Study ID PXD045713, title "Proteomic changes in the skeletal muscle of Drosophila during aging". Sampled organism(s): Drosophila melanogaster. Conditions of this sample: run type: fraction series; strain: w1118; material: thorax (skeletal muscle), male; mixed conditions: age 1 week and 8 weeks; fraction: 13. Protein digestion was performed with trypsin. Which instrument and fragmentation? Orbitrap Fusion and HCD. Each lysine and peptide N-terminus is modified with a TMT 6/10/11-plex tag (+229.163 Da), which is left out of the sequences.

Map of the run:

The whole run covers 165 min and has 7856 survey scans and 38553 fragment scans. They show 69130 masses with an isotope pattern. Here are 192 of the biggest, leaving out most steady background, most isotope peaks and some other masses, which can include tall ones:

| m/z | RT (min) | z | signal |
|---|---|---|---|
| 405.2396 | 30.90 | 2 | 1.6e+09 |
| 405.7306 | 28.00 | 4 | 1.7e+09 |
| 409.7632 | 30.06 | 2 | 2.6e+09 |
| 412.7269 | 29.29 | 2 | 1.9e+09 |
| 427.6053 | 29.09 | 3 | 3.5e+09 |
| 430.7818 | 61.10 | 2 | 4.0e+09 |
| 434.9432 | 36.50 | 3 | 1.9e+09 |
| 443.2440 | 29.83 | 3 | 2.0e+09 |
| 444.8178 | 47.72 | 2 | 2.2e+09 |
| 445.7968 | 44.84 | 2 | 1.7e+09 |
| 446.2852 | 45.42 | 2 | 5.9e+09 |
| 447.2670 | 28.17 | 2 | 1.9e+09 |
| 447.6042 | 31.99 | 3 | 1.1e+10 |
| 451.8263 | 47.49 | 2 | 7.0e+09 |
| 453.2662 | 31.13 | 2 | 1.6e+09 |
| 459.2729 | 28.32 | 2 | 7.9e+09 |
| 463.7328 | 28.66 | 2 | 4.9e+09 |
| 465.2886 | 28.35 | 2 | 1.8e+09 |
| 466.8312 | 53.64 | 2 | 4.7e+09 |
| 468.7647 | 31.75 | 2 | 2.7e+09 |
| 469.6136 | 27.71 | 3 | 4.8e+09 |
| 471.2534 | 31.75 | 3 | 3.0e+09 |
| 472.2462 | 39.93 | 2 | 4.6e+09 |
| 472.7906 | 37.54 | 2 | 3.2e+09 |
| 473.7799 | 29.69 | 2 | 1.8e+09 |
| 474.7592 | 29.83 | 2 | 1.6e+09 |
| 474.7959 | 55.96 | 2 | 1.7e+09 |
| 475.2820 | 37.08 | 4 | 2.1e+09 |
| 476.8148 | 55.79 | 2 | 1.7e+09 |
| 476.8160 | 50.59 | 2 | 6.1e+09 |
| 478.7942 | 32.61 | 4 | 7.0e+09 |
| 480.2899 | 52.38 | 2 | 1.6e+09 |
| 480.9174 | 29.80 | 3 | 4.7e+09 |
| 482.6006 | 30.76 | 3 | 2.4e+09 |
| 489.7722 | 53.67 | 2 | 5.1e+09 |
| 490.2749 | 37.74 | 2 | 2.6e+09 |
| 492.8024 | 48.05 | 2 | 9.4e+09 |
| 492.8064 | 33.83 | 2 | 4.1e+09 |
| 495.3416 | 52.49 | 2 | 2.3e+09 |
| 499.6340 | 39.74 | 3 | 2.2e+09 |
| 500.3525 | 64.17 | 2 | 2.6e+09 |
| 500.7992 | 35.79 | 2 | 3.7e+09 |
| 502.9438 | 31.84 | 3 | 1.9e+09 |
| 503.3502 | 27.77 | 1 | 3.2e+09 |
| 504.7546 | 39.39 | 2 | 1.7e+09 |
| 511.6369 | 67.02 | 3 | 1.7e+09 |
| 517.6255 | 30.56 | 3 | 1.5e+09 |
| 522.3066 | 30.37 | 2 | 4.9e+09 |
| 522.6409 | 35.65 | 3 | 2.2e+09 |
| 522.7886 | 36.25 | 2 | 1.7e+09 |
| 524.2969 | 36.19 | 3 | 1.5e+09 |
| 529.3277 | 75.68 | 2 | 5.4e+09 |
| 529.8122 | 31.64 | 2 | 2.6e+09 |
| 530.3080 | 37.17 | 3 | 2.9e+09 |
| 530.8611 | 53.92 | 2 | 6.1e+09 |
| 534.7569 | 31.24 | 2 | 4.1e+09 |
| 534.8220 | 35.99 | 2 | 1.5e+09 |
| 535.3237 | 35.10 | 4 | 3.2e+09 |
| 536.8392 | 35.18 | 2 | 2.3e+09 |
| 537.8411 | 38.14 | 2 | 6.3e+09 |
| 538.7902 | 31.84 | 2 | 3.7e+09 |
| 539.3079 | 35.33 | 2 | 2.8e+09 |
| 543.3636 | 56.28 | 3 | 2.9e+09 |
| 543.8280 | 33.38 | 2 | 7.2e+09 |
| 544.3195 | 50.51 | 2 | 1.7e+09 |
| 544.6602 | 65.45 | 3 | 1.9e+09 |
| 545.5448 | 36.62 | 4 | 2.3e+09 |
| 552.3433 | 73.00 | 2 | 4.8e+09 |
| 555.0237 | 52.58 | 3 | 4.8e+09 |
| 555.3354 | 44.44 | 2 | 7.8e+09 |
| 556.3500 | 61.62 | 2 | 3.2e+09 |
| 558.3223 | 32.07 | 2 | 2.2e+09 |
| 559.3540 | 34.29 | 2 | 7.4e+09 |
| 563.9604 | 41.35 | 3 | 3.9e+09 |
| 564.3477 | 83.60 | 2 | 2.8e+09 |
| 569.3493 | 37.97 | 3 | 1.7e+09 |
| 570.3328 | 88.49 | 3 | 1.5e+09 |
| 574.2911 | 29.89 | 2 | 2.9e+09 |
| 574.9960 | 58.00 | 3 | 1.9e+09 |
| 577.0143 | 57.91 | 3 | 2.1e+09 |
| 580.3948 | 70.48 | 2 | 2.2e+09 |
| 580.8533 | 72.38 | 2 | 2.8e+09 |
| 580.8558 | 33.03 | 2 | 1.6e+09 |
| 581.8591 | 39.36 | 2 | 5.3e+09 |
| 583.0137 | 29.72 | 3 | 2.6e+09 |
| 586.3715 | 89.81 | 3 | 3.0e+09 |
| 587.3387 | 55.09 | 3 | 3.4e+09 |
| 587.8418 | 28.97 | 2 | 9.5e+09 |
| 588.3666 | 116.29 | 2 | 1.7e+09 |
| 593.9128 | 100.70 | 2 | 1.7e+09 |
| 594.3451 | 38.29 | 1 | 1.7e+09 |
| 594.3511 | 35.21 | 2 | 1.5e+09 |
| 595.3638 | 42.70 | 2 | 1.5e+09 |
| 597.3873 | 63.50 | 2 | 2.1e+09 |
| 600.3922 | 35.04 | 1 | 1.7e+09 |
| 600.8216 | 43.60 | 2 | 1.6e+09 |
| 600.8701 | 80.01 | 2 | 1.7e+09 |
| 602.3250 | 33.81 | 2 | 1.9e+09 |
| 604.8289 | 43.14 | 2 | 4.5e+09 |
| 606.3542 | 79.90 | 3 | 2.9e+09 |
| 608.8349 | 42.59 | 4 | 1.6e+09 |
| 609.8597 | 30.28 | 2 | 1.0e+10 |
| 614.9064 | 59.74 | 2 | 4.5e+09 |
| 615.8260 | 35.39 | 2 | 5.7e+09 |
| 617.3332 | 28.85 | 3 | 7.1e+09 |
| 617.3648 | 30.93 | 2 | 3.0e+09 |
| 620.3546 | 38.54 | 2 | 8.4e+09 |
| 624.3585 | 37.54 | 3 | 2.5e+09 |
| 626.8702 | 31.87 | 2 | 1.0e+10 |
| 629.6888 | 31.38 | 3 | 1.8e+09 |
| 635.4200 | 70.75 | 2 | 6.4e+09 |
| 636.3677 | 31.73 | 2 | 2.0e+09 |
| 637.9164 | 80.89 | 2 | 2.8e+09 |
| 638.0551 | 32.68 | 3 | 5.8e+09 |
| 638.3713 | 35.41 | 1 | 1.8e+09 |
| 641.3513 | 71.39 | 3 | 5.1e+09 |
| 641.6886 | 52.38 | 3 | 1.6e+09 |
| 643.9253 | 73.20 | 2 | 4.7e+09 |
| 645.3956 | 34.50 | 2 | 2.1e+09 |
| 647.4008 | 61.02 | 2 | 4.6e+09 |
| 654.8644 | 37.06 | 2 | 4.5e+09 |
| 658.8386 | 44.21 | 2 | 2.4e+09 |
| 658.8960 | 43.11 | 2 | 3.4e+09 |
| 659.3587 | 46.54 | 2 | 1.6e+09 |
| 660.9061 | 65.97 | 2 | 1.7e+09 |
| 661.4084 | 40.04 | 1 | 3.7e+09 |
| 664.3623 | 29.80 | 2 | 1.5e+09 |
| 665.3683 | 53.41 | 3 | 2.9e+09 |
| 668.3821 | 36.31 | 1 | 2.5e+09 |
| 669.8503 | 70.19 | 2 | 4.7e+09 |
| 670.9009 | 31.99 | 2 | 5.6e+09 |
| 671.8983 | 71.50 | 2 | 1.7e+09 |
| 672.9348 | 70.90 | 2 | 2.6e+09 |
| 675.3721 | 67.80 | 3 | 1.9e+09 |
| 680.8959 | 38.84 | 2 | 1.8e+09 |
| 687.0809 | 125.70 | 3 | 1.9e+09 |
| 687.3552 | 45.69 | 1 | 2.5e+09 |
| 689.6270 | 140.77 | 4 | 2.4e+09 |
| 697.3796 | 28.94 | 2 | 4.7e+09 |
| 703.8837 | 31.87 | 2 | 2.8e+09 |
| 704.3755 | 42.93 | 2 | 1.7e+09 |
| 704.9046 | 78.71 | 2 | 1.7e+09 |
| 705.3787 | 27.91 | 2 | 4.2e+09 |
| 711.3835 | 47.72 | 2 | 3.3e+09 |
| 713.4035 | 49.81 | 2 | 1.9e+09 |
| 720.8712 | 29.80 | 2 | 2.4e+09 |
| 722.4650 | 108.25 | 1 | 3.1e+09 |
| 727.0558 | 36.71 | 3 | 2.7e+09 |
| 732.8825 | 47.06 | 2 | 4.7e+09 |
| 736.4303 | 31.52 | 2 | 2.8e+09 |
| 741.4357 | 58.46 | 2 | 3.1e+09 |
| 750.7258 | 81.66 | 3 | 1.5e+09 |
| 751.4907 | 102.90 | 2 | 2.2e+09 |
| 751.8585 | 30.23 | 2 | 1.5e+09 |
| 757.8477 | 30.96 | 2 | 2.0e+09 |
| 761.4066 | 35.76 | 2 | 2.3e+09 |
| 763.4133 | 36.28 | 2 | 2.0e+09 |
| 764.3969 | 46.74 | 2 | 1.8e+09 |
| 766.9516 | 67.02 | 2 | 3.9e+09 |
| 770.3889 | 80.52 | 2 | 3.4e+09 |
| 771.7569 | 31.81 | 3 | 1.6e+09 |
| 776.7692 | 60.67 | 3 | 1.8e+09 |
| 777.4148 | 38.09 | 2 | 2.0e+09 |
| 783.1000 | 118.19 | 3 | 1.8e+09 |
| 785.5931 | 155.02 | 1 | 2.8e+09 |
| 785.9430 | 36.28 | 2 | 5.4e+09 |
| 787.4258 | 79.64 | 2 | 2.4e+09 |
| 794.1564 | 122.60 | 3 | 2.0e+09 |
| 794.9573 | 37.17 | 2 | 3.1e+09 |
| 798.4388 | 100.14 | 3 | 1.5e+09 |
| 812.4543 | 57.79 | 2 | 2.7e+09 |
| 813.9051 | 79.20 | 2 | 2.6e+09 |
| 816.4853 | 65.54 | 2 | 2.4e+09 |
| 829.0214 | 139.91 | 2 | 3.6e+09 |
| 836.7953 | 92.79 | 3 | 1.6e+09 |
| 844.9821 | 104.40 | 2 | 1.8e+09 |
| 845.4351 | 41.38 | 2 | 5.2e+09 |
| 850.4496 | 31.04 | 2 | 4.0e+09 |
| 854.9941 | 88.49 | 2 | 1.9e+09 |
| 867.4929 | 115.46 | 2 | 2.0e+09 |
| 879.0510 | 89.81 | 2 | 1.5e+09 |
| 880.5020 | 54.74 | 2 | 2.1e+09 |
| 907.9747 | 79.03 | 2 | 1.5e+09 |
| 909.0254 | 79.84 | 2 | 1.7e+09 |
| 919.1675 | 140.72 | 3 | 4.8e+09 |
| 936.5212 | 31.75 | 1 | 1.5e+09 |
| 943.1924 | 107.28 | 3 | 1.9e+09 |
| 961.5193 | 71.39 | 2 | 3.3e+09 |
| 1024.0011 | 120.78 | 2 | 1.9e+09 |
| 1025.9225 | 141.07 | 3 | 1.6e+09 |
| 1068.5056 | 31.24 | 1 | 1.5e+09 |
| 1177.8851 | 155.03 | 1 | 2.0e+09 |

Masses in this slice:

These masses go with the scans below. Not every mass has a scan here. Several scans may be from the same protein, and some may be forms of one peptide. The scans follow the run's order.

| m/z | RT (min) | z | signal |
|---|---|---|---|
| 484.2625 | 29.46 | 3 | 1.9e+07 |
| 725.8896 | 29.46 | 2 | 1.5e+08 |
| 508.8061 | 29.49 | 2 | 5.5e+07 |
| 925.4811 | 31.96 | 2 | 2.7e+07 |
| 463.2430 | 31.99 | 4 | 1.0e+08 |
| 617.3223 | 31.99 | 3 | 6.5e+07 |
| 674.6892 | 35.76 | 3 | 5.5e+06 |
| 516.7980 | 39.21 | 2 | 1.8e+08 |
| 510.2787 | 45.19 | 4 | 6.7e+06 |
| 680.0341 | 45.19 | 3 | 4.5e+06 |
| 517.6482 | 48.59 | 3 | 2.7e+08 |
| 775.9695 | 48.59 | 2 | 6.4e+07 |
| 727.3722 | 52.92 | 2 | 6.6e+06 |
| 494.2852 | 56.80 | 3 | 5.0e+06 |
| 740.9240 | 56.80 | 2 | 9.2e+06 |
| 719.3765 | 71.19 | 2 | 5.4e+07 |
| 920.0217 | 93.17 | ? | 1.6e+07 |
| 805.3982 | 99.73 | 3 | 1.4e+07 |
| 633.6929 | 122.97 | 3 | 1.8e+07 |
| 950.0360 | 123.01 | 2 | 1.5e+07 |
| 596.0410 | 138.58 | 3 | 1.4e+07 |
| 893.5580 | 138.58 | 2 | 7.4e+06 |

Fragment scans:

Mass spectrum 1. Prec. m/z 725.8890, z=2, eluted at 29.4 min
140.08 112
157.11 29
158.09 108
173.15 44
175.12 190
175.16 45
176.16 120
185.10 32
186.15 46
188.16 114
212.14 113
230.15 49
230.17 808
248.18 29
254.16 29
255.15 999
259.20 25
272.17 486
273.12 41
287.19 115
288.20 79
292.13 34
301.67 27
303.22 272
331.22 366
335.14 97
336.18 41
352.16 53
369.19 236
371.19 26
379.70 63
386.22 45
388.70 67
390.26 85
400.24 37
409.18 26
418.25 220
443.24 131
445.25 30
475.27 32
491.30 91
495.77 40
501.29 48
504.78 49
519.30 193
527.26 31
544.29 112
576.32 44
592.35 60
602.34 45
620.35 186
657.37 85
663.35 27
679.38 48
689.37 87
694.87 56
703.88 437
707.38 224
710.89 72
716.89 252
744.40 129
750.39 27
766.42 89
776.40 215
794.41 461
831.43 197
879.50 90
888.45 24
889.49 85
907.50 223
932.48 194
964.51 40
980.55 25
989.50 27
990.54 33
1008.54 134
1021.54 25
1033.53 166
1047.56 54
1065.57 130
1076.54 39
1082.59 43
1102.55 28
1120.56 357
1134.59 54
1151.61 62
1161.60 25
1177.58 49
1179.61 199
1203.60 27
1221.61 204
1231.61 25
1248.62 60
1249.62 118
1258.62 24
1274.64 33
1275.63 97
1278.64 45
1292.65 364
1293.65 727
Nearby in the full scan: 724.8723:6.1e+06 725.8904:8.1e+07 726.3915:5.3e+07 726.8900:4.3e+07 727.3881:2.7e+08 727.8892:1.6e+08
Peptide: TSTTSSLTGNPR (prob. 99%)
Source protein: 205 kDa microtubule-associated protein (Map205, P23226)
Ion assignments:
175.12: y1
272.17: y2
386.22: y3
443.24: y4
544.29: y5
657.37: y6
744.40: y7
831.43: y8
932.48: y9
1033.53: y10
1120.56: y11
331.22: b1
418.25: b2
519.30: b3
620.35: b4
707.38: b5
794.41: b6
907.50: b7
1008.54: b8
1065.57: b9
1179.61: b10
157.11: y1-H2O
158.09: y1-NH3
254.16: y2-H2O
255.15: y2-NH3
369.19: y3-NH3
527.26: y5-NH3
1102.55: y11-H2O
400.24: b2-H2O
501.29: b3-H2O
602.34: b4-H2O
689.37: b5-H2O
776.40: b6-H2O
889.49: b7-H2O
990.54: b8-H2O
1047.56: b9-H2O
1161.60: b10-H2O
303.22: a1
390.26: a2
491.30: a3
592.35: a4
679.38: a5
766.42: a6
879.50: a7
980.55: a8
1151.61: a10
716.89: precursor-H2O^2+
273.12: TGN internal
230.17: intact tag

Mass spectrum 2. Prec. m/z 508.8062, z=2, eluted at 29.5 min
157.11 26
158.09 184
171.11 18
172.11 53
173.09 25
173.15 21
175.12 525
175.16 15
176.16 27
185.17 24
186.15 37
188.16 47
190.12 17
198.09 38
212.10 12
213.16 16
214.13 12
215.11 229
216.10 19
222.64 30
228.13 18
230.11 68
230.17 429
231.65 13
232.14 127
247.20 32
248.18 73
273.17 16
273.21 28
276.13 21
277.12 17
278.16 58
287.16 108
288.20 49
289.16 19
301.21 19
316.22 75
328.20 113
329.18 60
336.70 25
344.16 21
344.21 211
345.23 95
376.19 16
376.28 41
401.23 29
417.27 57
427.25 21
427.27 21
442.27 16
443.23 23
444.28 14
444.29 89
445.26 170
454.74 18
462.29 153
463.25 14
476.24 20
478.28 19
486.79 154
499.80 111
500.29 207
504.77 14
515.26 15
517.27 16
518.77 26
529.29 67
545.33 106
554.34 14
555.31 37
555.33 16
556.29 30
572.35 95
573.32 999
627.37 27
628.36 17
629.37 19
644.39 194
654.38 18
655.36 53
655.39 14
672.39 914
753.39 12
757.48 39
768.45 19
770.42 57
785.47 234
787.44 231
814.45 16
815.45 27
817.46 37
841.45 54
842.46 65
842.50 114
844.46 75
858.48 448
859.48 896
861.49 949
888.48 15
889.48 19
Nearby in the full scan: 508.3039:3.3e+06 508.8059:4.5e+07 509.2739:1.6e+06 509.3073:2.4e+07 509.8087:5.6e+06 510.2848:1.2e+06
Peptide: NTQVIGR (prob. 99%)
Source protein: COP9 signalosome complex subunit 3 (CSN3, Q8SYG2)
Ion assignments:
175.12: y1
232.14: y2
345.23: y3
444.29: y4
572.35: y5
344.21: b1
445.26: b2
573.32: b3
672.39: b4
785.47: b5
842.50: b6
157.11: y1-H2O
158.09: y1-NH3
214.13: y2-H2O
215.11: y2-NH3
328.20: y3-NH3
427.27: y4-NH3
555.33: y5-NH3
655.39: y6-H2O
427.25: b2-H2O
555.31: b3-H2O
556.29: b3-NH3
654.38: b4-H2O
655.36: b4-NH3
768.45: b5-NH3
316.22: a1
417.27: a2
545.33: a3
644.39: a4
757.48: a5
499.80: precursor-H2O^2+
500.29: precursor-NH3^2+
171.11: IG internal
185.17: VI-CO internal
212.10: TQ-H2O internal
213.16: VI internal
228.13: QV internal
230.11: TQ internal
329.18: TQV internal
442.27: TQVI internal
230.17: intact tag

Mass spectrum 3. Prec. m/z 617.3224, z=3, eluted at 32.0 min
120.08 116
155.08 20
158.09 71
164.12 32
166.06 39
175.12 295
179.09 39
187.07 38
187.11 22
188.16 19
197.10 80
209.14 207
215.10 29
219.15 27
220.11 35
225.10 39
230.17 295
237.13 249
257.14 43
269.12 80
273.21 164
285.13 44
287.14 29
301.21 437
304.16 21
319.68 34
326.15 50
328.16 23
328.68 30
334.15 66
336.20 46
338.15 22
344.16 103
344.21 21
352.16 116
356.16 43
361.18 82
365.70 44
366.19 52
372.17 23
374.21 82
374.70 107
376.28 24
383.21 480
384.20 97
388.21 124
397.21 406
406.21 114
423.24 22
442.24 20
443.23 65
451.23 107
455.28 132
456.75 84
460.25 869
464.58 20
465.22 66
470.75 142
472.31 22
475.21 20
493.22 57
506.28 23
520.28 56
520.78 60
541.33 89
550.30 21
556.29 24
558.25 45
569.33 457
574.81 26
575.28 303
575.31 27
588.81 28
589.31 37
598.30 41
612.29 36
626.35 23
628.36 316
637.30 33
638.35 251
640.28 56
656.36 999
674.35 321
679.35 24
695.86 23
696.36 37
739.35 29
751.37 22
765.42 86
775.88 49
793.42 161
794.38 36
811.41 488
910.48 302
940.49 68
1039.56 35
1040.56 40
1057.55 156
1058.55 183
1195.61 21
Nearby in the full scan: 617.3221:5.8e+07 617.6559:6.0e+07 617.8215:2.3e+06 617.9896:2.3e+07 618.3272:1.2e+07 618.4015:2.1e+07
Peptide: APGNSHFVHVDVGER (prob. 99%)
Source protein: Thioredoxin domain-containing protein 17 (cl, Q9VMQ9)
Ion assignments:
175.12: y1
304.16: y2
361.18: y3
460.25: y4
575.28: y5
674.35: y6
811.41: y7
406.21: y7^2+
910.48: y8
1057.55: y9
301.21: b1
455.28: b3
569.33: b4
656.36: b5
793.42: b6
397.21: b6^2+
940.49: b7
470.75: b7^2+
1039.56: b8
520.28: b8^2+
588.81: b9^2+
638.35: b10^2+
695.86: b11^2+
158.09: y1-NH3
287.14: y2-NH3
344.16: y3-NH3
442.24: y4-H2O
443.23: y4-NH3
558.25: y5-NH3
794.38: y7-NH3
388.21: b6-H2O^2+
273.21: a1
541.33: a4
628.36: a5
765.42: a6
155.08: PG internal
187.07: GE internal
187.11: VD-CO internal
197.10: SH-CO internal
209.14: VH-CO internal
215.10: VD internal
225.10: SH internal
237.13: VH internal
257.14: HF-CO internal
269.12: PGN internal
285.13: HF internal
336.20: VHV internal
352.16: HVD internal
356.16: PGNS internal
372.17: SHF internal
384.20: HFV internal
451.23: VHVD internal
493.22: PGNSH internal
640.28: PGNSHF internal
120.08: imm. F
230.17: intact tag
520.78: b8^2+ isotope
589.31: b9^2+ isotope
696.36: b11^2+ isotope
1040.56: b8 isotope
1058.55: y9 isotope

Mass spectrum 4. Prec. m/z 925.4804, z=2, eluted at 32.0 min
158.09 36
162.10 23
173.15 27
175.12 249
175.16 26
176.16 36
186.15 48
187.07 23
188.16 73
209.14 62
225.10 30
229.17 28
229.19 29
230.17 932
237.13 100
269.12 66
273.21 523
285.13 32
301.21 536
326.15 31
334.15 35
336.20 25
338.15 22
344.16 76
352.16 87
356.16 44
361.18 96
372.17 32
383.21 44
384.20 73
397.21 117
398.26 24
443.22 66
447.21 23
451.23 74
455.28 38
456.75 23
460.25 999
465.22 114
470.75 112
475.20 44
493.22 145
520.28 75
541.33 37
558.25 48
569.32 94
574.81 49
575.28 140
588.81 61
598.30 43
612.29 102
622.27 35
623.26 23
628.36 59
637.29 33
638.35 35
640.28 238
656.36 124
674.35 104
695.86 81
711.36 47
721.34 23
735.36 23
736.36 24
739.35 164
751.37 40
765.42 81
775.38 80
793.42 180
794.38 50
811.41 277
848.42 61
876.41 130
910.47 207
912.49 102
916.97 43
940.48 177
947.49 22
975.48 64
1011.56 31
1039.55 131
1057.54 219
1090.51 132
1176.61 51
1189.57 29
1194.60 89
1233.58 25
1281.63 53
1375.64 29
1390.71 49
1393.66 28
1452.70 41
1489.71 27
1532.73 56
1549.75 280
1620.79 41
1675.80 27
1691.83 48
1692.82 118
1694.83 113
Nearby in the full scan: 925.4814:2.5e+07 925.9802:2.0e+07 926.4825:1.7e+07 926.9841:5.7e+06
Same neutral mass as scan 3, at another charge and at about the same time. The peaks in common include scan 3's y1, y3, y4, y5, y6, y7, y8 and y9.
Peptide: APGNSHFVHVDVGER (prob. 99%)
Source protein: Thioredoxin domain-containing protein 17 (cl, Q9VMQ9)
Ion assignments:
175.12: y1
361.18: y3
460.25: y4
575.28: y5
674.35: y6
811.41: y7
910.47: y8
1057.54: y9
1194.60: y10
1281.63: y11
1452.70: y13
1549.75: y14
775.38: y14^2+
301.21: b1
398.26: b2
455.28: b3
569.32: b4
656.36: b5
793.42: b6
940.48: b7
470.75: b7^2+
1039.55: b8
520.28: b8^2+
1176.61: b9
588.81: b9^2+
638.35: b10^2+
1390.71: b11
695.86: b11^2+
158.09: y1-NH3
344.16: y3-NH3
443.22: y4-NH3
558.25: y5-NH3
794.38: y7-NH3
1532.73: y14-NH3
273.21: a1
541.33: a4
628.36: a5
765.42: a6
912.49: a7
1011.56: a8
916.97: precursor-NH3^2+
187.07: GE internal
209.14: VH-CO internal
225.10: SH internal
237.13: VH internal
269.12: PGN internal
285.13: HF internal
336.20: VHV internal
352.16: HVD internal
356.16: PGNS internal
372.17: SHF internal
384.20: HFV internal
451.23: VHVD internal
493.22: PGNSH internal
640.28: PGNSHF internal
230.17: intact tag

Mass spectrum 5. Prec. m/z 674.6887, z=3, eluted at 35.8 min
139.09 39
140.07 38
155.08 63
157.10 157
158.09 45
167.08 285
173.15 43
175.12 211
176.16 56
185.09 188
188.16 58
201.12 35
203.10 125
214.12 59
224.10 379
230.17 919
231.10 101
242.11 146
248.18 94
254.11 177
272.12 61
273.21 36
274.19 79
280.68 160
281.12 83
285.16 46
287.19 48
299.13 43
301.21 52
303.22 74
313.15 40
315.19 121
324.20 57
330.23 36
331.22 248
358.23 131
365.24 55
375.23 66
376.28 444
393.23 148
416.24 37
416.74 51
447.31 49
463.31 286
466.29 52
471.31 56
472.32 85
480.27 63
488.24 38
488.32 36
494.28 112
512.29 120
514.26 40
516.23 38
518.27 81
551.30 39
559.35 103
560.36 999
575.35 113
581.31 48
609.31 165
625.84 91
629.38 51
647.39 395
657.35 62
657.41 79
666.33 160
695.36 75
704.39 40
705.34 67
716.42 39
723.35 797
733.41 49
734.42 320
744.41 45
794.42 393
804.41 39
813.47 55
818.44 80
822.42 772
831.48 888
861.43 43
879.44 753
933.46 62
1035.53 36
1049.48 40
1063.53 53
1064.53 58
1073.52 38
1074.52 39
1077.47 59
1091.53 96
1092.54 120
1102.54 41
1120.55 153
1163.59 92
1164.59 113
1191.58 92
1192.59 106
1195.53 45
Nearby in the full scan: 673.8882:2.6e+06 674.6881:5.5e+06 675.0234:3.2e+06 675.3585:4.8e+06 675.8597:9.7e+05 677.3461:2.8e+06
Peptide: YSEGGVGPSGAPSSPSK (prob. 99%)
Source protein: LD24616p (cno, Q95TT5)
Ion assignments:
376.28: y1
463.31: y2
560.36: y3
280.68: y3^2+
647.39: y4
324.20: y4^2+
734.42: y5
831.48: y6
416.24: y6^2+
393.23: b1
480.27: b2
609.31: b3
666.33: b4
723.35: b5
822.42: b6
879.44: b7
1063.53: b9
1120.55: b10
1191.58: b11
629.38: y4-H2O
315.19: y4-H2O^2+
716.42: y5-H2O
813.47: y6-H2O
705.34: b5-H2O
804.41: b6-H2O
861.43: b7-H2O
1102.54: b10-H2O
365.24: a1
581.31: a3
695.36: a5
794.42: a6
1035.53: a9
1163.59: a11
155.08: GP internal
157.10: GV internal
167.08: PS-H2O internal
185.09: PS internal
214.12: GGV internal
224.10: GPS-H2O internal
242.11: GPS internal
254.11: PSS-H2O internal
272.12: PSS internal
299.13: GPSG internal
313.15: PSGA internal
230.17: intact tag
1064.53: b9 isotope
1164.59: a11 isotope
1192.59: b11 isotope

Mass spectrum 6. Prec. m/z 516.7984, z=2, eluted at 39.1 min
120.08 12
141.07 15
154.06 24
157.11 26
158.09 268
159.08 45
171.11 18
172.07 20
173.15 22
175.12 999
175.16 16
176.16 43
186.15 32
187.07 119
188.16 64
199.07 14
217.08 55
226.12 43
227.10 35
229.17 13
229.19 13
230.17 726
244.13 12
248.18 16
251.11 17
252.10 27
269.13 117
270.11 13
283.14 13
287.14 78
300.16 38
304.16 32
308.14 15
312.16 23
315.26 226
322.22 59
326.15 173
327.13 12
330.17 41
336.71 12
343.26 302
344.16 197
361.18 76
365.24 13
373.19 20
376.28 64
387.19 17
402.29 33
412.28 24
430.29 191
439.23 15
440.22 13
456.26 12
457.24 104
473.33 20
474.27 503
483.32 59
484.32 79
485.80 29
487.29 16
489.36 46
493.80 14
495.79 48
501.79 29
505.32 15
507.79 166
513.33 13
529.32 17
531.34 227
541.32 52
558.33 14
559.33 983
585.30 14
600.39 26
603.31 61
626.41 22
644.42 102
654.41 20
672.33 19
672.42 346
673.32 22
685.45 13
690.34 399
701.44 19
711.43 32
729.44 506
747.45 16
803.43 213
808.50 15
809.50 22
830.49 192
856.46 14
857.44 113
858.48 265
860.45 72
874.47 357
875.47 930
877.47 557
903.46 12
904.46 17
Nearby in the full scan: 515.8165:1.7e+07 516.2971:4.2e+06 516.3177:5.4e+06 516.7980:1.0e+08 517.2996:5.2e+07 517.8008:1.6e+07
Peptide: LSELGER (prob. 99%)
Source protein: Synaptobrevin (Syb, P18489)
Ion assignments:
175.12: y1
304.16: y2
361.18: y3
474.27: y4
603.31: y5
690.34: y6
343.26: b1
430.29: b2
559.33: b3
672.42: b4
729.44: b5
858.48: b6
157.11: y1-H2O
158.09: y1-NH3
287.14: y2-NH3
344.16: y3-NH3
456.26: y4-H2O
457.24: y4-NH3
585.30: y5-H2O
672.33: y6-H2O
673.32: y6-NH3
412.28: b2-H2O
541.32: b3-H2O
654.41: b4-H2O
711.43: b5-H2O
315.26: a1
402.29: a2
531.34: a3
644.42: a4
701.44: a5
830.49: a6
507.79: precursor-H2O^2+
159.08: GE-CO internal
171.11: LG internal
187.07: GE internal
199.07: SE-H2O internal
217.08: SE internal
300.16: ELG internal
312.16: SEL-H2O internal
330.17: SEL internal
387.19: SELG internal
230.17: intact tag

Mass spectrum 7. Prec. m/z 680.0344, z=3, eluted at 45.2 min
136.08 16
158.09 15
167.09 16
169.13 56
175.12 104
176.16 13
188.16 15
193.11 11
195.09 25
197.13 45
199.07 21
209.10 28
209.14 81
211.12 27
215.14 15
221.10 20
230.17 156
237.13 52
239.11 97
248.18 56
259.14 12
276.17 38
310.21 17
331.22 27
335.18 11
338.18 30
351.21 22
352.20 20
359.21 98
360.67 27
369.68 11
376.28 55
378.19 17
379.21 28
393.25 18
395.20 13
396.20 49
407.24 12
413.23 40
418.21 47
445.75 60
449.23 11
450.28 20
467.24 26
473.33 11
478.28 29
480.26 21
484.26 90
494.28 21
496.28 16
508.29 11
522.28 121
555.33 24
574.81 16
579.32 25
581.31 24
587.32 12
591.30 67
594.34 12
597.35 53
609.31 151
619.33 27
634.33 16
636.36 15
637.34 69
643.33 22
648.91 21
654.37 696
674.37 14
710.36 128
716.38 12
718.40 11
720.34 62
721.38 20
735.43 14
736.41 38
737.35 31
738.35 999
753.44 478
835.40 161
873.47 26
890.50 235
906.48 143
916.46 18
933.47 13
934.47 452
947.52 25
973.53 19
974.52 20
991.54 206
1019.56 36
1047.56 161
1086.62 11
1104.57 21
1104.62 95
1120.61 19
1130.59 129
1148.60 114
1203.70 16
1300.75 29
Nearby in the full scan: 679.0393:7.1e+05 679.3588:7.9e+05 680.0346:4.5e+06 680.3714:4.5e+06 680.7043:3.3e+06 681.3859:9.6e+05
Peptide: EYSEPVLTHVGIAHTR (prob. 99%)
Source protein: glutamine--fructose-6-phosphate transaminase (isomerizing) (Gfat1, Q9Y093)
Ion assignments:
175.12: y1
276.17: y2
413.23: y3
484.26: y4
597.35: y5
654.37: y6
753.44: y7
890.50: y8
445.75: y8^2+
991.54: y9
496.28: y9^2+
1104.62: y10
1203.70: y11
1300.75: y12
359.21: b1
522.28: b2
609.31: b3
738.35: b4
835.40: b5
934.47: b6
1047.56: b7
1148.60: b8
643.33: b9^2+
721.38: b11^2+
158.09: y1-NH3
259.14: y2-NH3
396.20: y3-NH3
467.24: y4-NH3
636.36: y6-H2O
637.34: y6-NH3
735.43: y7-H2O
736.41: y7-NH3
873.47: y8-NH3
973.53: y9-H2O
974.52: y9-NH3
1086.62: y10-H2O
591.30: b3-H2O
720.34: b4-H2O
916.46: b6-H2O
1130.59: b8-H2O
634.33: b9-H2O^2+
331.22: a1
494.28: a2
581.31: a3
710.36: a4
906.48: a6
1019.56: a7
1120.61: a8
169.13: PV-CO internal
197.13: PV internal
209.10: AH internal
209.14: HV-CO internal
211.12: TH-CO internal
215.14: LT internal
221.10: TH-H2O internal
237.13: HV internal
239.11: TH internal
310.21: PVL internal
338.18: THV internal
352.20: LTH internal
379.21: GIAH internal
395.20: THVG internal
407.24: HVGI internal
136.08: imm. Y
230.17: intact tag

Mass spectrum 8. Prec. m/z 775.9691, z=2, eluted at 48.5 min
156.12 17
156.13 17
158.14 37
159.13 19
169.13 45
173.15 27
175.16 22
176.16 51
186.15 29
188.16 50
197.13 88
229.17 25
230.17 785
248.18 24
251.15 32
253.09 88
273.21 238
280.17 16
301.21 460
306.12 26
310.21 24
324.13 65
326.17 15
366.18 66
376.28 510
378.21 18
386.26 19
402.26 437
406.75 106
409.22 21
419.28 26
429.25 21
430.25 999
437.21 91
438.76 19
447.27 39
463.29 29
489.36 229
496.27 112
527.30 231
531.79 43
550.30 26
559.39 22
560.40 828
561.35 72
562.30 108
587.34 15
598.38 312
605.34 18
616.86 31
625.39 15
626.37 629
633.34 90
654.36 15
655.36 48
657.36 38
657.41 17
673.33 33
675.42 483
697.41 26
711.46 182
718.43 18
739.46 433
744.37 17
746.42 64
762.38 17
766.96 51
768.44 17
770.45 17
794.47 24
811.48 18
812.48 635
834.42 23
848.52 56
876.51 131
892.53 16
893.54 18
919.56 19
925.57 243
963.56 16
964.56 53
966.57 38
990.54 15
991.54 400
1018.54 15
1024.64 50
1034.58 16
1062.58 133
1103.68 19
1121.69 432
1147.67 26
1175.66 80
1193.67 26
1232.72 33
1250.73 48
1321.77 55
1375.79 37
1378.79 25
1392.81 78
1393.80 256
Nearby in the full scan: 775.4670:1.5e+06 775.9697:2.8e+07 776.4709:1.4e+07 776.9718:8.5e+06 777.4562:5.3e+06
Peptide: AEPVIHDALK (prob. 99%)
Source protein: Thioredoxin domain-containing protein 17 (cl, Q9VMQ9)
Ion assignments:
376.28: y1
489.36: y2
560.40: y3
675.42: y4
812.48: y5
406.75: y5^2+
925.57: y6
463.29: y6^2+
1024.64: y7
1121.69: y8
561.35: y8^2+
1250.73: y9
301.21: b1
430.25: b2
527.30: b3
626.37: b4
739.46: b5
876.51: b6
438.76: b6^2+
991.54: b7
496.27: b7^2+
1062.58: b8
531.79: b8^2+
1175.66: b9
657.41: y4-H2O
794.47: y5-H2O
1103.68: y8-H2O
1232.72: y9-H2O
616.86: y9-H2O^2+
273.21: a1
402.26: a2
598.38: a4
711.46: a5
848.52: a6
1034.58: a8
1147.67: a9
766.96: precursor-H2O^2+
169.13: PV-CO internal
197.13: PV internal
251.15: IH internal
253.09: HD internal
310.21: PVI internal
324.13: HDA internal
326.17: EPV internal
366.18: IHD internal
437.21: IHDA internal
447.27: PVIH internal
562.30: PVIHD internal
633.34: PVIHDA internal
230.17: intact tag

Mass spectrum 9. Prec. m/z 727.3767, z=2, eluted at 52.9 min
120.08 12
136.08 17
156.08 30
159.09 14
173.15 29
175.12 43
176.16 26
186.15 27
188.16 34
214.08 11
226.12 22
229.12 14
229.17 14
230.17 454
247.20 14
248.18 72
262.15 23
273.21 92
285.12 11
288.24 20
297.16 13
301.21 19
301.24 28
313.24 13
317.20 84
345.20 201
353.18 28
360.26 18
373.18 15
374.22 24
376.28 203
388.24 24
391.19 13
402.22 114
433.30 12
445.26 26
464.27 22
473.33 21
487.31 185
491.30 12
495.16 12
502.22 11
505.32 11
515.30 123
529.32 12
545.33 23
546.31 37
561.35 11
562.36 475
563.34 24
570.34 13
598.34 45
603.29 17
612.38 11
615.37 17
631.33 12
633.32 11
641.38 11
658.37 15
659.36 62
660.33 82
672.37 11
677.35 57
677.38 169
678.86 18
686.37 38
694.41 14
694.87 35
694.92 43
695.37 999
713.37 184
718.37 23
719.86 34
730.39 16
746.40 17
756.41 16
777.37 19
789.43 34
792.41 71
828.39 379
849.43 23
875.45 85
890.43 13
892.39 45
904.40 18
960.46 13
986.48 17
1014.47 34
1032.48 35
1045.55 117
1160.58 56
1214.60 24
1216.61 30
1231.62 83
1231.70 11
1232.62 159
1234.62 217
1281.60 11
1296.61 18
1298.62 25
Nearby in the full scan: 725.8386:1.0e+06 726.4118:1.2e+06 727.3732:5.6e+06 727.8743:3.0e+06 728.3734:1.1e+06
Peptide: DGLM[Oxidation]DDWK (prob. 99%)
Source protein: LP10922p (Dmel\CG5618, Q9VPH6)
Ion assignments:
376.28: y1
562.36: y2
677.38: y3
792.41: y4
345.20: b1
402.22: b2
515.30: b3
777.37: b5
892.39: b6
545.33: y2-NH3
875.45: y5-CH4SO
1045.55: y7-CH4SO
598.34: b4-CH4SO
713.37: b5-CH4SO
828.39: b6-CH4SO
1014.47: b7-CH4SO
317.20: a1
374.22: a2
487.31: a3
695.37: precursor-CH4SO^2+
718.37: precursor-H2O^2+
159.09: imm. W
230.17: intact tag

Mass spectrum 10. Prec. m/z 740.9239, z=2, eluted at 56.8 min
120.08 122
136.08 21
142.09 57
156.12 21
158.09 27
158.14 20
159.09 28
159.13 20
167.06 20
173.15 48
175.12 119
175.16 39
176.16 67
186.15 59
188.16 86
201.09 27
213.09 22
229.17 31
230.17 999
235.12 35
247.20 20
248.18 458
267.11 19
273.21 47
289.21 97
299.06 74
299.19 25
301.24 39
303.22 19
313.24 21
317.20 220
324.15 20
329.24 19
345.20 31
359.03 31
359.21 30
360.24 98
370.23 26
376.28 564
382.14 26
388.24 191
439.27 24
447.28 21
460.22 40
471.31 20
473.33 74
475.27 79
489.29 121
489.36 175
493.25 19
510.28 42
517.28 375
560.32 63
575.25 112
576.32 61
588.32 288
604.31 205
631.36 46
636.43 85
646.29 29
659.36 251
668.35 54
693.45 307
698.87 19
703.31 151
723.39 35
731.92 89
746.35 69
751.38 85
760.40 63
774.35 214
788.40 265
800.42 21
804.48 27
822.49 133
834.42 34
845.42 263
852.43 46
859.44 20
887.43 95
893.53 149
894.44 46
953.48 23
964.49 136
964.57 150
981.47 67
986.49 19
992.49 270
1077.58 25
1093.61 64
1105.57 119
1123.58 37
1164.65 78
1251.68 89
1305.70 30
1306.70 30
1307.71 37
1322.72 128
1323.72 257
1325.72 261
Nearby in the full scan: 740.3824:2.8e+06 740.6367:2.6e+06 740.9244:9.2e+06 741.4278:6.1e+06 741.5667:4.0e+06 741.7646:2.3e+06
Peptide: SAEAAEGFIK (prob. 99%)
Source protein: Uncharacterized protein, isoform K (CG6448, M9PDE6)
Ion assignments:
376.28: y1
489.36: y2
636.43: y3
693.45: y4
822.49: y5
893.53: y6
964.57: y7
1093.61: y8
1164.65: y9
317.20: b1
388.24: b2
517.28: b3
588.32: b4
659.36: b5
788.40: b6
845.42: b7
992.49: b8
1105.57: b9
804.48: y5-H2O
370.23: b2-H2O
289.21: a1
360.24: a2
489.29: a3
560.32: a4
631.36: a5
760.40: a6
964.49: a8
1077.58: a9
731.92: precursor-H2O^2+
201.09: AE internal
120.08: imm. F
230.17: intact tag

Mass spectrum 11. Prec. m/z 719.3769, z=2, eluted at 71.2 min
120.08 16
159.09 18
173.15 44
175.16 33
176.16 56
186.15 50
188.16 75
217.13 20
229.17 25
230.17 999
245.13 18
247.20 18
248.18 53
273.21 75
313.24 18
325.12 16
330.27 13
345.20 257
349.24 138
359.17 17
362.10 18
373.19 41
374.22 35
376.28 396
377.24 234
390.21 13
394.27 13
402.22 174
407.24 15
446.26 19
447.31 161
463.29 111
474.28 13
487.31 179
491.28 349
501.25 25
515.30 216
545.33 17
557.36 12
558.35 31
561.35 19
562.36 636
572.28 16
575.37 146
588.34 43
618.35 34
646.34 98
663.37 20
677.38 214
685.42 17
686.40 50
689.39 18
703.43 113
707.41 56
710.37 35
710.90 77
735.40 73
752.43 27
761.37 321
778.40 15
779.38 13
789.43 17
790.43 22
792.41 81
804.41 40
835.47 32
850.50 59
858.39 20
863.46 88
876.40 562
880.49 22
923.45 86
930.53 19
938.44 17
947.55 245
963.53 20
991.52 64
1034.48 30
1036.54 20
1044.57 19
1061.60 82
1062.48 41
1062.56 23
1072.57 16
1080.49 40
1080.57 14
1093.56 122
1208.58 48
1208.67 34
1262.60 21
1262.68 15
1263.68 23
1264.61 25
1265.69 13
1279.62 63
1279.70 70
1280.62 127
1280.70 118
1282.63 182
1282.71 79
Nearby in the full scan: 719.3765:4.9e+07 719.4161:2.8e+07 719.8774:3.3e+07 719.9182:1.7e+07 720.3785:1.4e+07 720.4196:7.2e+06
Relative to scan 9, this peptide measures about 16.00 Da lighter. Shared peaks include scan 9's b1, b2, b3, y1, y2, y3 and y4. Moved by the same mass: scan 9's b5 to 761.37, b6 to 876.40.
Peptide: DGLMDDWK (prob. 99%)
Source protein: LP10922p (Dmel\CG5618, Q9VPH6)
Ion assignments:
376.28: y1
562.36: y2
677.38: y3
792.41: y4
923.45: y5
1036.54: y6
1093.56: y7
345.20: b1
402.22: b2
515.30: b3
646.34: b4
761.37: b5
876.40: b6
1062.48: b7
545.33: y2-NH3
858.39: b6-H2O
374.22: a2
487.31: a3
618.35: a4
1034.48: a7
710.37: precursor-H2O^2+
362.10: MDD internal
159.09: imm. W
230.17: intact tag
Likely co-fragmented peptide: FNPFQQAK/2 at m/z 719.42, with y2 447.31, b2 491.28, y3 575.37, b3 588.34, y4 703.43, b4 735.40, y5 850.50, b5 863.46, y6 947.55, b6 991.52, y7 1061.60, b7 1062.56

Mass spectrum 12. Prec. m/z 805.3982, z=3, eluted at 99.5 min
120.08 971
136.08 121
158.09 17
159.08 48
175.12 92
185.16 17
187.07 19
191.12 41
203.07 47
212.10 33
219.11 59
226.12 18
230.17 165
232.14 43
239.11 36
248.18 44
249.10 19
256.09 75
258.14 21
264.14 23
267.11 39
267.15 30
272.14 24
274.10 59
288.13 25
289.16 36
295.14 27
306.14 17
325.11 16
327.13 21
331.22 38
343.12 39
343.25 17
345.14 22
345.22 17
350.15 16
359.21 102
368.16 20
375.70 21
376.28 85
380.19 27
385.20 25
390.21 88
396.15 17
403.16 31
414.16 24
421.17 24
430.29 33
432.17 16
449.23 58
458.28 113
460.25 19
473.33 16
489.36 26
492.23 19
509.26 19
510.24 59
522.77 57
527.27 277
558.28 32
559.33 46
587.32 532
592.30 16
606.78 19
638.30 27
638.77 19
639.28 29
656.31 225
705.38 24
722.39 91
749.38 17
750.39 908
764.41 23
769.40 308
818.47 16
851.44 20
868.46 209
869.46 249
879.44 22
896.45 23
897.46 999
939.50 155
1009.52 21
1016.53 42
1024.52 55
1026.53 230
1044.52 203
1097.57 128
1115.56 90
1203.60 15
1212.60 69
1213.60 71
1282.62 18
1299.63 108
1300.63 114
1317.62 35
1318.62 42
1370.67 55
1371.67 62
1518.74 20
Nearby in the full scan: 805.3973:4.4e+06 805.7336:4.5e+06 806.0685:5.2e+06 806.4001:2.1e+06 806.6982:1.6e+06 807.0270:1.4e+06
Peptide: EVEYFFASDASAVIEHTNR (prob. 99%)
Source protein: glutamine--fructose-6-phosphate transaminase (isomerizing) (Gfat1, Q9Y093)
Ion assignments:
175.12: y1
289.16: y2
390.21: y3
527.27: y4
264.14: y4^2+
656.31: y5
769.40: y6
385.20: y6^2+
868.46: y7
939.50: y8
1026.53: y9
1097.57: y10
1212.60: y11
1299.63: y12
1370.67: y13
359.21: b1
458.28: b2
587.32: b3
750.39: b4
897.46: b5
1044.52: b6
1115.56: b7
1317.62: b9
158.09: y1-NH3
272.14: y2-NH3
509.26: y4-H2O
510.24: y4-NH3
638.30: y5-H2O
639.28: y5-NH3
851.44: y7-NH3
1009.52: y9-NH3
879.44: b5-H2O
331.22: a1
430.29: a2
559.33: a3
722.39: a4
869.46: a5
1016.53: a6
159.08: AS internal
187.07: DA internal
191.12: FA-CO internal
203.07: SD internal
219.11: FA internal
239.11: HT internal
249.10: EH-H2O internal
256.09: ASD-H2O internal
258.14: SAV internal
267.11: EH internal
267.15: FF-CO internal
274.10: ASD internal
288.13: FAS-H2O internal
295.14: FF internal
306.14: FAS internal
345.14: ASDA internal
350.15: EHT-H2O internal
368.16: EHT internal
380.19: IEH internal
421.17: FASD internal
120.08: imm. F
136.08: imm. Y
230.17: intact tag
1213.60: y11 isotope
1300.63: y12 isotope
1318.62: b9 isotope
1371.67: y13 isotope

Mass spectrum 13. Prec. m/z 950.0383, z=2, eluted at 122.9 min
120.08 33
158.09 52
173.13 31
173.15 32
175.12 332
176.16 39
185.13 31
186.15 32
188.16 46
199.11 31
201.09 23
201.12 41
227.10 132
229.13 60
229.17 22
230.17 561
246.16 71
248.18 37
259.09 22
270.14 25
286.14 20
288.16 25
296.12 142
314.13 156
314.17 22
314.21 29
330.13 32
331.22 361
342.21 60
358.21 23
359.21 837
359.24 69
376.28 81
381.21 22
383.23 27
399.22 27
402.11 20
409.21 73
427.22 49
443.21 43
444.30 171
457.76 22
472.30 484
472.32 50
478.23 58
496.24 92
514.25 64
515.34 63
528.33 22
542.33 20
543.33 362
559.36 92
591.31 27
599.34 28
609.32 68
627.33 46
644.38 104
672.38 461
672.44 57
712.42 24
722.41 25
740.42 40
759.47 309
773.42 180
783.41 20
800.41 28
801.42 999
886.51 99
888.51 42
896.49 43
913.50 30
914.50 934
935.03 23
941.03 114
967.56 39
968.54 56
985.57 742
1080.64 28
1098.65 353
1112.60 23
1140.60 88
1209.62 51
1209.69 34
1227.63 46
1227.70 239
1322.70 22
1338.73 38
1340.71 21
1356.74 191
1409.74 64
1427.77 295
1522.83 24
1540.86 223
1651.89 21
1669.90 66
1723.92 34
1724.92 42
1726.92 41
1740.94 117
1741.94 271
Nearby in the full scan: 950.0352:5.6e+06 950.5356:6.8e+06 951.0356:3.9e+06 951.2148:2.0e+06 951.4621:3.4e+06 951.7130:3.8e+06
Peptide: ELAEELPESLSLLAR (prob. 99%)
Source protein: COP9 signalosome complex subunit 3 (CSN3, Q8SYG2)
Ion assignments:
175.12: y1
246.16: y2
359.24: y3
472.32: y4
559.36: y5
672.44: y6
759.47: y7
888.51: y8
985.57: y9
1098.65: y10
1227.70: y11
1356.74: y12
359.21: b1
472.30: b2
543.33: b3
672.38: b4
801.42: b5
914.50: b6
1140.60: b8
1227.63: b9
1340.71: b10
158.09: y1-NH3
229.13: y2-NH3
342.21: y3-NH3
542.33: y5-NH3
967.56: y9-H2O
968.54: y9-NH3
1080.64: y10-H2O
1209.69: y11-H2O
1338.73: y12-H2O
783.41: b5-H2O
896.49: b6-H2O
1209.62: b9-H2O
1322.70: b10-H2O
1409.74: b11-H2O
1522.83: b12-H2O
331.22: a1
444.30: a2
515.34: a3
644.38: a4
773.42: a5
886.51: a6
1112.60: a8
941.03: precursor-H2O^2+
173.13: SL-CO internal
185.13: LA internal
199.11: PE-CO internal
201.09: AE internal
201.12: SL internal
227.10: PE internal
259.09: EE internal
270.14: SLS-H2O internal
288.16: SLS internal
296.12: PES-H2O internal
314.13: PES internal
314.17: LAE internal
314.21: LSL internal
330.13: AEE internal
427.22: LPES internal
443.21: LAEE internal
514.25: PESLS internal
627.33: PESLSL internal
230.17: intact tag

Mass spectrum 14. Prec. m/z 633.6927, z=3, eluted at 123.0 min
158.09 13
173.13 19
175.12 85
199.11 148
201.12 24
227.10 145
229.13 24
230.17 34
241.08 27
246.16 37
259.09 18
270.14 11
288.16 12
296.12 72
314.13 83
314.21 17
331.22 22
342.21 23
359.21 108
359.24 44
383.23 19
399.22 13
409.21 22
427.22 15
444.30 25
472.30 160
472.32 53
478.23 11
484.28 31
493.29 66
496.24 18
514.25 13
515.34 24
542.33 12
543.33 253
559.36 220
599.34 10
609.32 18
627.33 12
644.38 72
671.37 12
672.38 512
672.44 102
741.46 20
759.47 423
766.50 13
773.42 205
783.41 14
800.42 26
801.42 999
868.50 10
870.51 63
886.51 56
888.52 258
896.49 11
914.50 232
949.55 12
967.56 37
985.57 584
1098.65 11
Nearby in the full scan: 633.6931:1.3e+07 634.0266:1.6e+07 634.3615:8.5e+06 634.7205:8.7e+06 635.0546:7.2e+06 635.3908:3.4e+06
The same neutral mass as scan 13, at another charge and at about the same time. Recurring here: that scan's y3, y4, y5, y6, y7, y8, y9 and y10.
Peptide: ELAEELPESLSLLAR (prob. 99%)
Source protein: COP9 signalosome complex subunit 3 (CSN3, Q8SYG2)
Ion assignments:
175.12: y1
246.16: y2
359.24: y3
472.32: y4
559.36: y5
672.44: y6
759.47: y7
888.52: y8
985.57: y9
493.29: y9^2+
1098.65: y10
359.21: b1
472.30: b2
543.33: b3
672.38: b4
801.42: b5
914.50: b6
158.09: y1-NH3
229.13: y2-NH3
342.21: y3-NH3
542.33: y5-NH3
741.46: y7-H2O
870.51: y8-H2O
967.56: y9-H2O
484.28: y9-H2O^2+
783.41: b5-H2O
896.49: b6-H2O
331.22: a1
444.30: a2
515.34: a3
644.38: a4
773.42: a5
886.51: a6
173.13: SL-CO internal
199.11: PE-CO internal
201.12: SL internal
227.10: PE internal
241.08: EE-H2O internal
259.09: EE internal
270.14: SLS-H2O internal
288.16: SLS internal
296.12: PES-H2O internal
314.13: PES internal
314.21: LSL internal
427.22: LPES internal
514.25: PESLS internal
627.33: PESLSL internal
230.17: intact tag

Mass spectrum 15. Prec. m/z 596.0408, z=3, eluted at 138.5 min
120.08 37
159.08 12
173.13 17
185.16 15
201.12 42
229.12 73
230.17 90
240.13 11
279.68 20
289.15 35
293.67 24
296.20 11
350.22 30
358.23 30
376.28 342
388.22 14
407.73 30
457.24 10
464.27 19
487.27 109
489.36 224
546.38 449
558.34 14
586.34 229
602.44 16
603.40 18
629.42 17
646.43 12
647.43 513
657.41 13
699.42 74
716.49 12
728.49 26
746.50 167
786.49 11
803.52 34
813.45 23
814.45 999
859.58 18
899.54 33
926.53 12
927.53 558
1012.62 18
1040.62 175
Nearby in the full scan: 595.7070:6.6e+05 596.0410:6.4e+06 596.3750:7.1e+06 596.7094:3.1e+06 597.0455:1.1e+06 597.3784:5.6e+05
Peptide: QEVLDLLVTGLK (prob. 99%)
Source protein: glutamine--fructose-6-phosphate transaminase (isomerizing) (Gfat1, Q9Y093)
Ion assignments:
376.28: y1
489.36: y2
546.38: y3
647.43: y4
746.50: y5
859.58: y6
358.23: b1
487.27: b2
586.34: b3
699.42: b4
814.45: b5
927.53: b6
1040.62: b7
629.42: y4-H2O
728.49: y5-H2O
558.34: a3
899.54: a6
1012.62: a7
159.08: TG internal
173.13: VT-CO internal
201.12: VT internal
229.12: EV internal
230.17: intact tag

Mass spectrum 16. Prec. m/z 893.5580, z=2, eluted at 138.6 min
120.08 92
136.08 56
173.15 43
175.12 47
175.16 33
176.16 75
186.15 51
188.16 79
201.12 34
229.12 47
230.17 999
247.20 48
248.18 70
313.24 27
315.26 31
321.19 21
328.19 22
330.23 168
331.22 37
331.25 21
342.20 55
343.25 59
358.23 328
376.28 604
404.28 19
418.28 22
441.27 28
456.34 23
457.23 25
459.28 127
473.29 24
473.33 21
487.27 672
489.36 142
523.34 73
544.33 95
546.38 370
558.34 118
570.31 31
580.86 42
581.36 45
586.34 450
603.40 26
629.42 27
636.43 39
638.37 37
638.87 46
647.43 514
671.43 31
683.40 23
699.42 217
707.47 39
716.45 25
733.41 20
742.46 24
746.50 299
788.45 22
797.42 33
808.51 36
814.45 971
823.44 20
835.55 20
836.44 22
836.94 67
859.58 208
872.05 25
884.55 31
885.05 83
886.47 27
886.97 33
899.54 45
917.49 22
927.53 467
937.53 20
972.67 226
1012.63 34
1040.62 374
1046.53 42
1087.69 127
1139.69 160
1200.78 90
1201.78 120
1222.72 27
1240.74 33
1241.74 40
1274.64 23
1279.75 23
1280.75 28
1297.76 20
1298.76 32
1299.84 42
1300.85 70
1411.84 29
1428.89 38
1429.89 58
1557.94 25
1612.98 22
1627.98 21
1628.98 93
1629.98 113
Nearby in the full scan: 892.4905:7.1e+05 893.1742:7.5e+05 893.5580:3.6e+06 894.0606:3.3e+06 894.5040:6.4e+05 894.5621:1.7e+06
Same neutral mass as scan 15, in a different charge state and at about the same time. Recurring here: that scan's b6, b7, y1, y2, y3, y4, y5 and y6.
Peptide: QEVLDLLVTGLK (prob. 99%)
Source protein: glutamine--fructose-6-phosphate transaminase (isomerizing) (Gfat1, Q9Y093)
Ion assignments:
376.28: y1
489.36: y2
546.38: y3
647.43: y4
746.50: y5
859.58: y6
972.67: y7
1087.69: y8
1200.78: y9
1299.84: y10
1428.89: y11
358.23: b1
487.27: b2
586.34: b3
699.42: b4
814.45: b5
927.53: b6
1040.62: b7
1139.69: b8
1240.74: b9
1297.76: b10
629.42: y4-H2O
797.42: b5-NH3
1222.72: b9-H2O
1279.75: b10-H2O
330.23: a1
459.28: a2
558.34: a3
671.43: a4
899.54: a6
1012.63: a7
884.55: precursor-H2O^2+
885.05: precursor-NH3^2+
201.12: VT internal
229.12: EV internal
328.19: VLD internal
342.20: EVL internal
441.27: VLDL internal
457.23: EVLD internal
230.17: intact tag
1201.78: y9 isotope
1241.74: b9 isotope
1280.75: b10-H2O isotope
1429.89: y11 isotope

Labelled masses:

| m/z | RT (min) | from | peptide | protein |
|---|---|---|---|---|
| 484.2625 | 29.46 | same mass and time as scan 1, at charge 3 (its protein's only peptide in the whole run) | TSTTSSLTGNPR | Map205 (rests on one peptide) |
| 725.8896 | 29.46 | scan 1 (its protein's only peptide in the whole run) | TSTTSSLTGNPR | Map205 (rests on one peptide) |
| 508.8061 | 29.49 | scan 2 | NTQVIGR | CSN3 |
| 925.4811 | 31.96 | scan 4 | APGNSHFVHVDVGER | Thioredoxin domain-containing protein 17 (Q9VMQ9) |
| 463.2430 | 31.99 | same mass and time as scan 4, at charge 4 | APGNSHFVHVDVGER | Thioredoxin domain-containing protein 17 (Q9VMQ9) |
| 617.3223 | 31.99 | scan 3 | APGNSHFVHVDVGER | Thioredoxin domain-containing protein 17 (Q9VMQ9) |
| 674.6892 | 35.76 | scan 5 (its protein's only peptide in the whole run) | YSEGGVGPSGAPSSPSK | cno (rests on one peptide) |
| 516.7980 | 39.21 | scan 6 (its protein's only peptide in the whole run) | LSELGER | Syb (rests on one peptide) |
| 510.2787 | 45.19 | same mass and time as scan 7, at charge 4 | EYSEPVLTHVGIAHTR | Gfat1 |
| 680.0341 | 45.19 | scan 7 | EYSEPVLTHVGIAHTR | Gfat1 |
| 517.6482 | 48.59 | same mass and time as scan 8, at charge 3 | AEPVIHDALK | Thioredoxin domain-containing protein 17 (Q9VMQ9) |
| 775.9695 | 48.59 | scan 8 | AEPVIHDALK | Thioredoxin domain-containing protein 17 (Q9VMQ9) |
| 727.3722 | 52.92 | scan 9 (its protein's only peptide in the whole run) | DGLM[Oxidation]DDWK | LP10922p (Q9VPH6) (rests on one peptide) |
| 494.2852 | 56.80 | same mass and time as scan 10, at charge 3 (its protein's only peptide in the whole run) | SAEAAEGFIK | Uncharacterized protein, isoform K (M9PDE6) (rests on one peptide) |
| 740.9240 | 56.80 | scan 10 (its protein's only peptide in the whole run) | SAEAAEGFIK | Uncharacterized protein, isoform K (M9PDE6) (rests on one peptide) |
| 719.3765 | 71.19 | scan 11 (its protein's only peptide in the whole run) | DGLMDDWK | LP10922p (Q9VPH6) (rests on one peptide) |
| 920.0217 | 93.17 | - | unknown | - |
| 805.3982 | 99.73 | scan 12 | EVEYFFASDASAVIEHTNR | Gfat1 |
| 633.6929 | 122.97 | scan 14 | ELAEELPESLSLLAR | CSN3 |
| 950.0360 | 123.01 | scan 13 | ELAEELPESLSLLAR | CSN3 |
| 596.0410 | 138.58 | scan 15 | QEVLDLLVTGLK | Gfat1 |
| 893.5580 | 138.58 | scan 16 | QEVLDLLVTGLK | Gfat1 |

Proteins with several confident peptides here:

- Scans 2, 13 and 14: 2 peptides of COP9 signalosome complex subunit 3 (CSN3, Q8SYG2). These scans cover residues 23-37 and 261-267 of its 445 residues.
- Scans 3, 4 and 8: 2 peptides of Thioredoxin domain-containing protein 17 (cl, Q9VMQ9). These scans cover residues 49-58 and 60-74 of its 126 residues.
- Scans 7, 12, 15 and 16: 3 peptides of glutamine--fructose-6-phosphate transaminase (isomerizing) (Gfat1, Q9Y093). These scans cover residues 17-28, 74-89 and 267-285 of its 694 residues.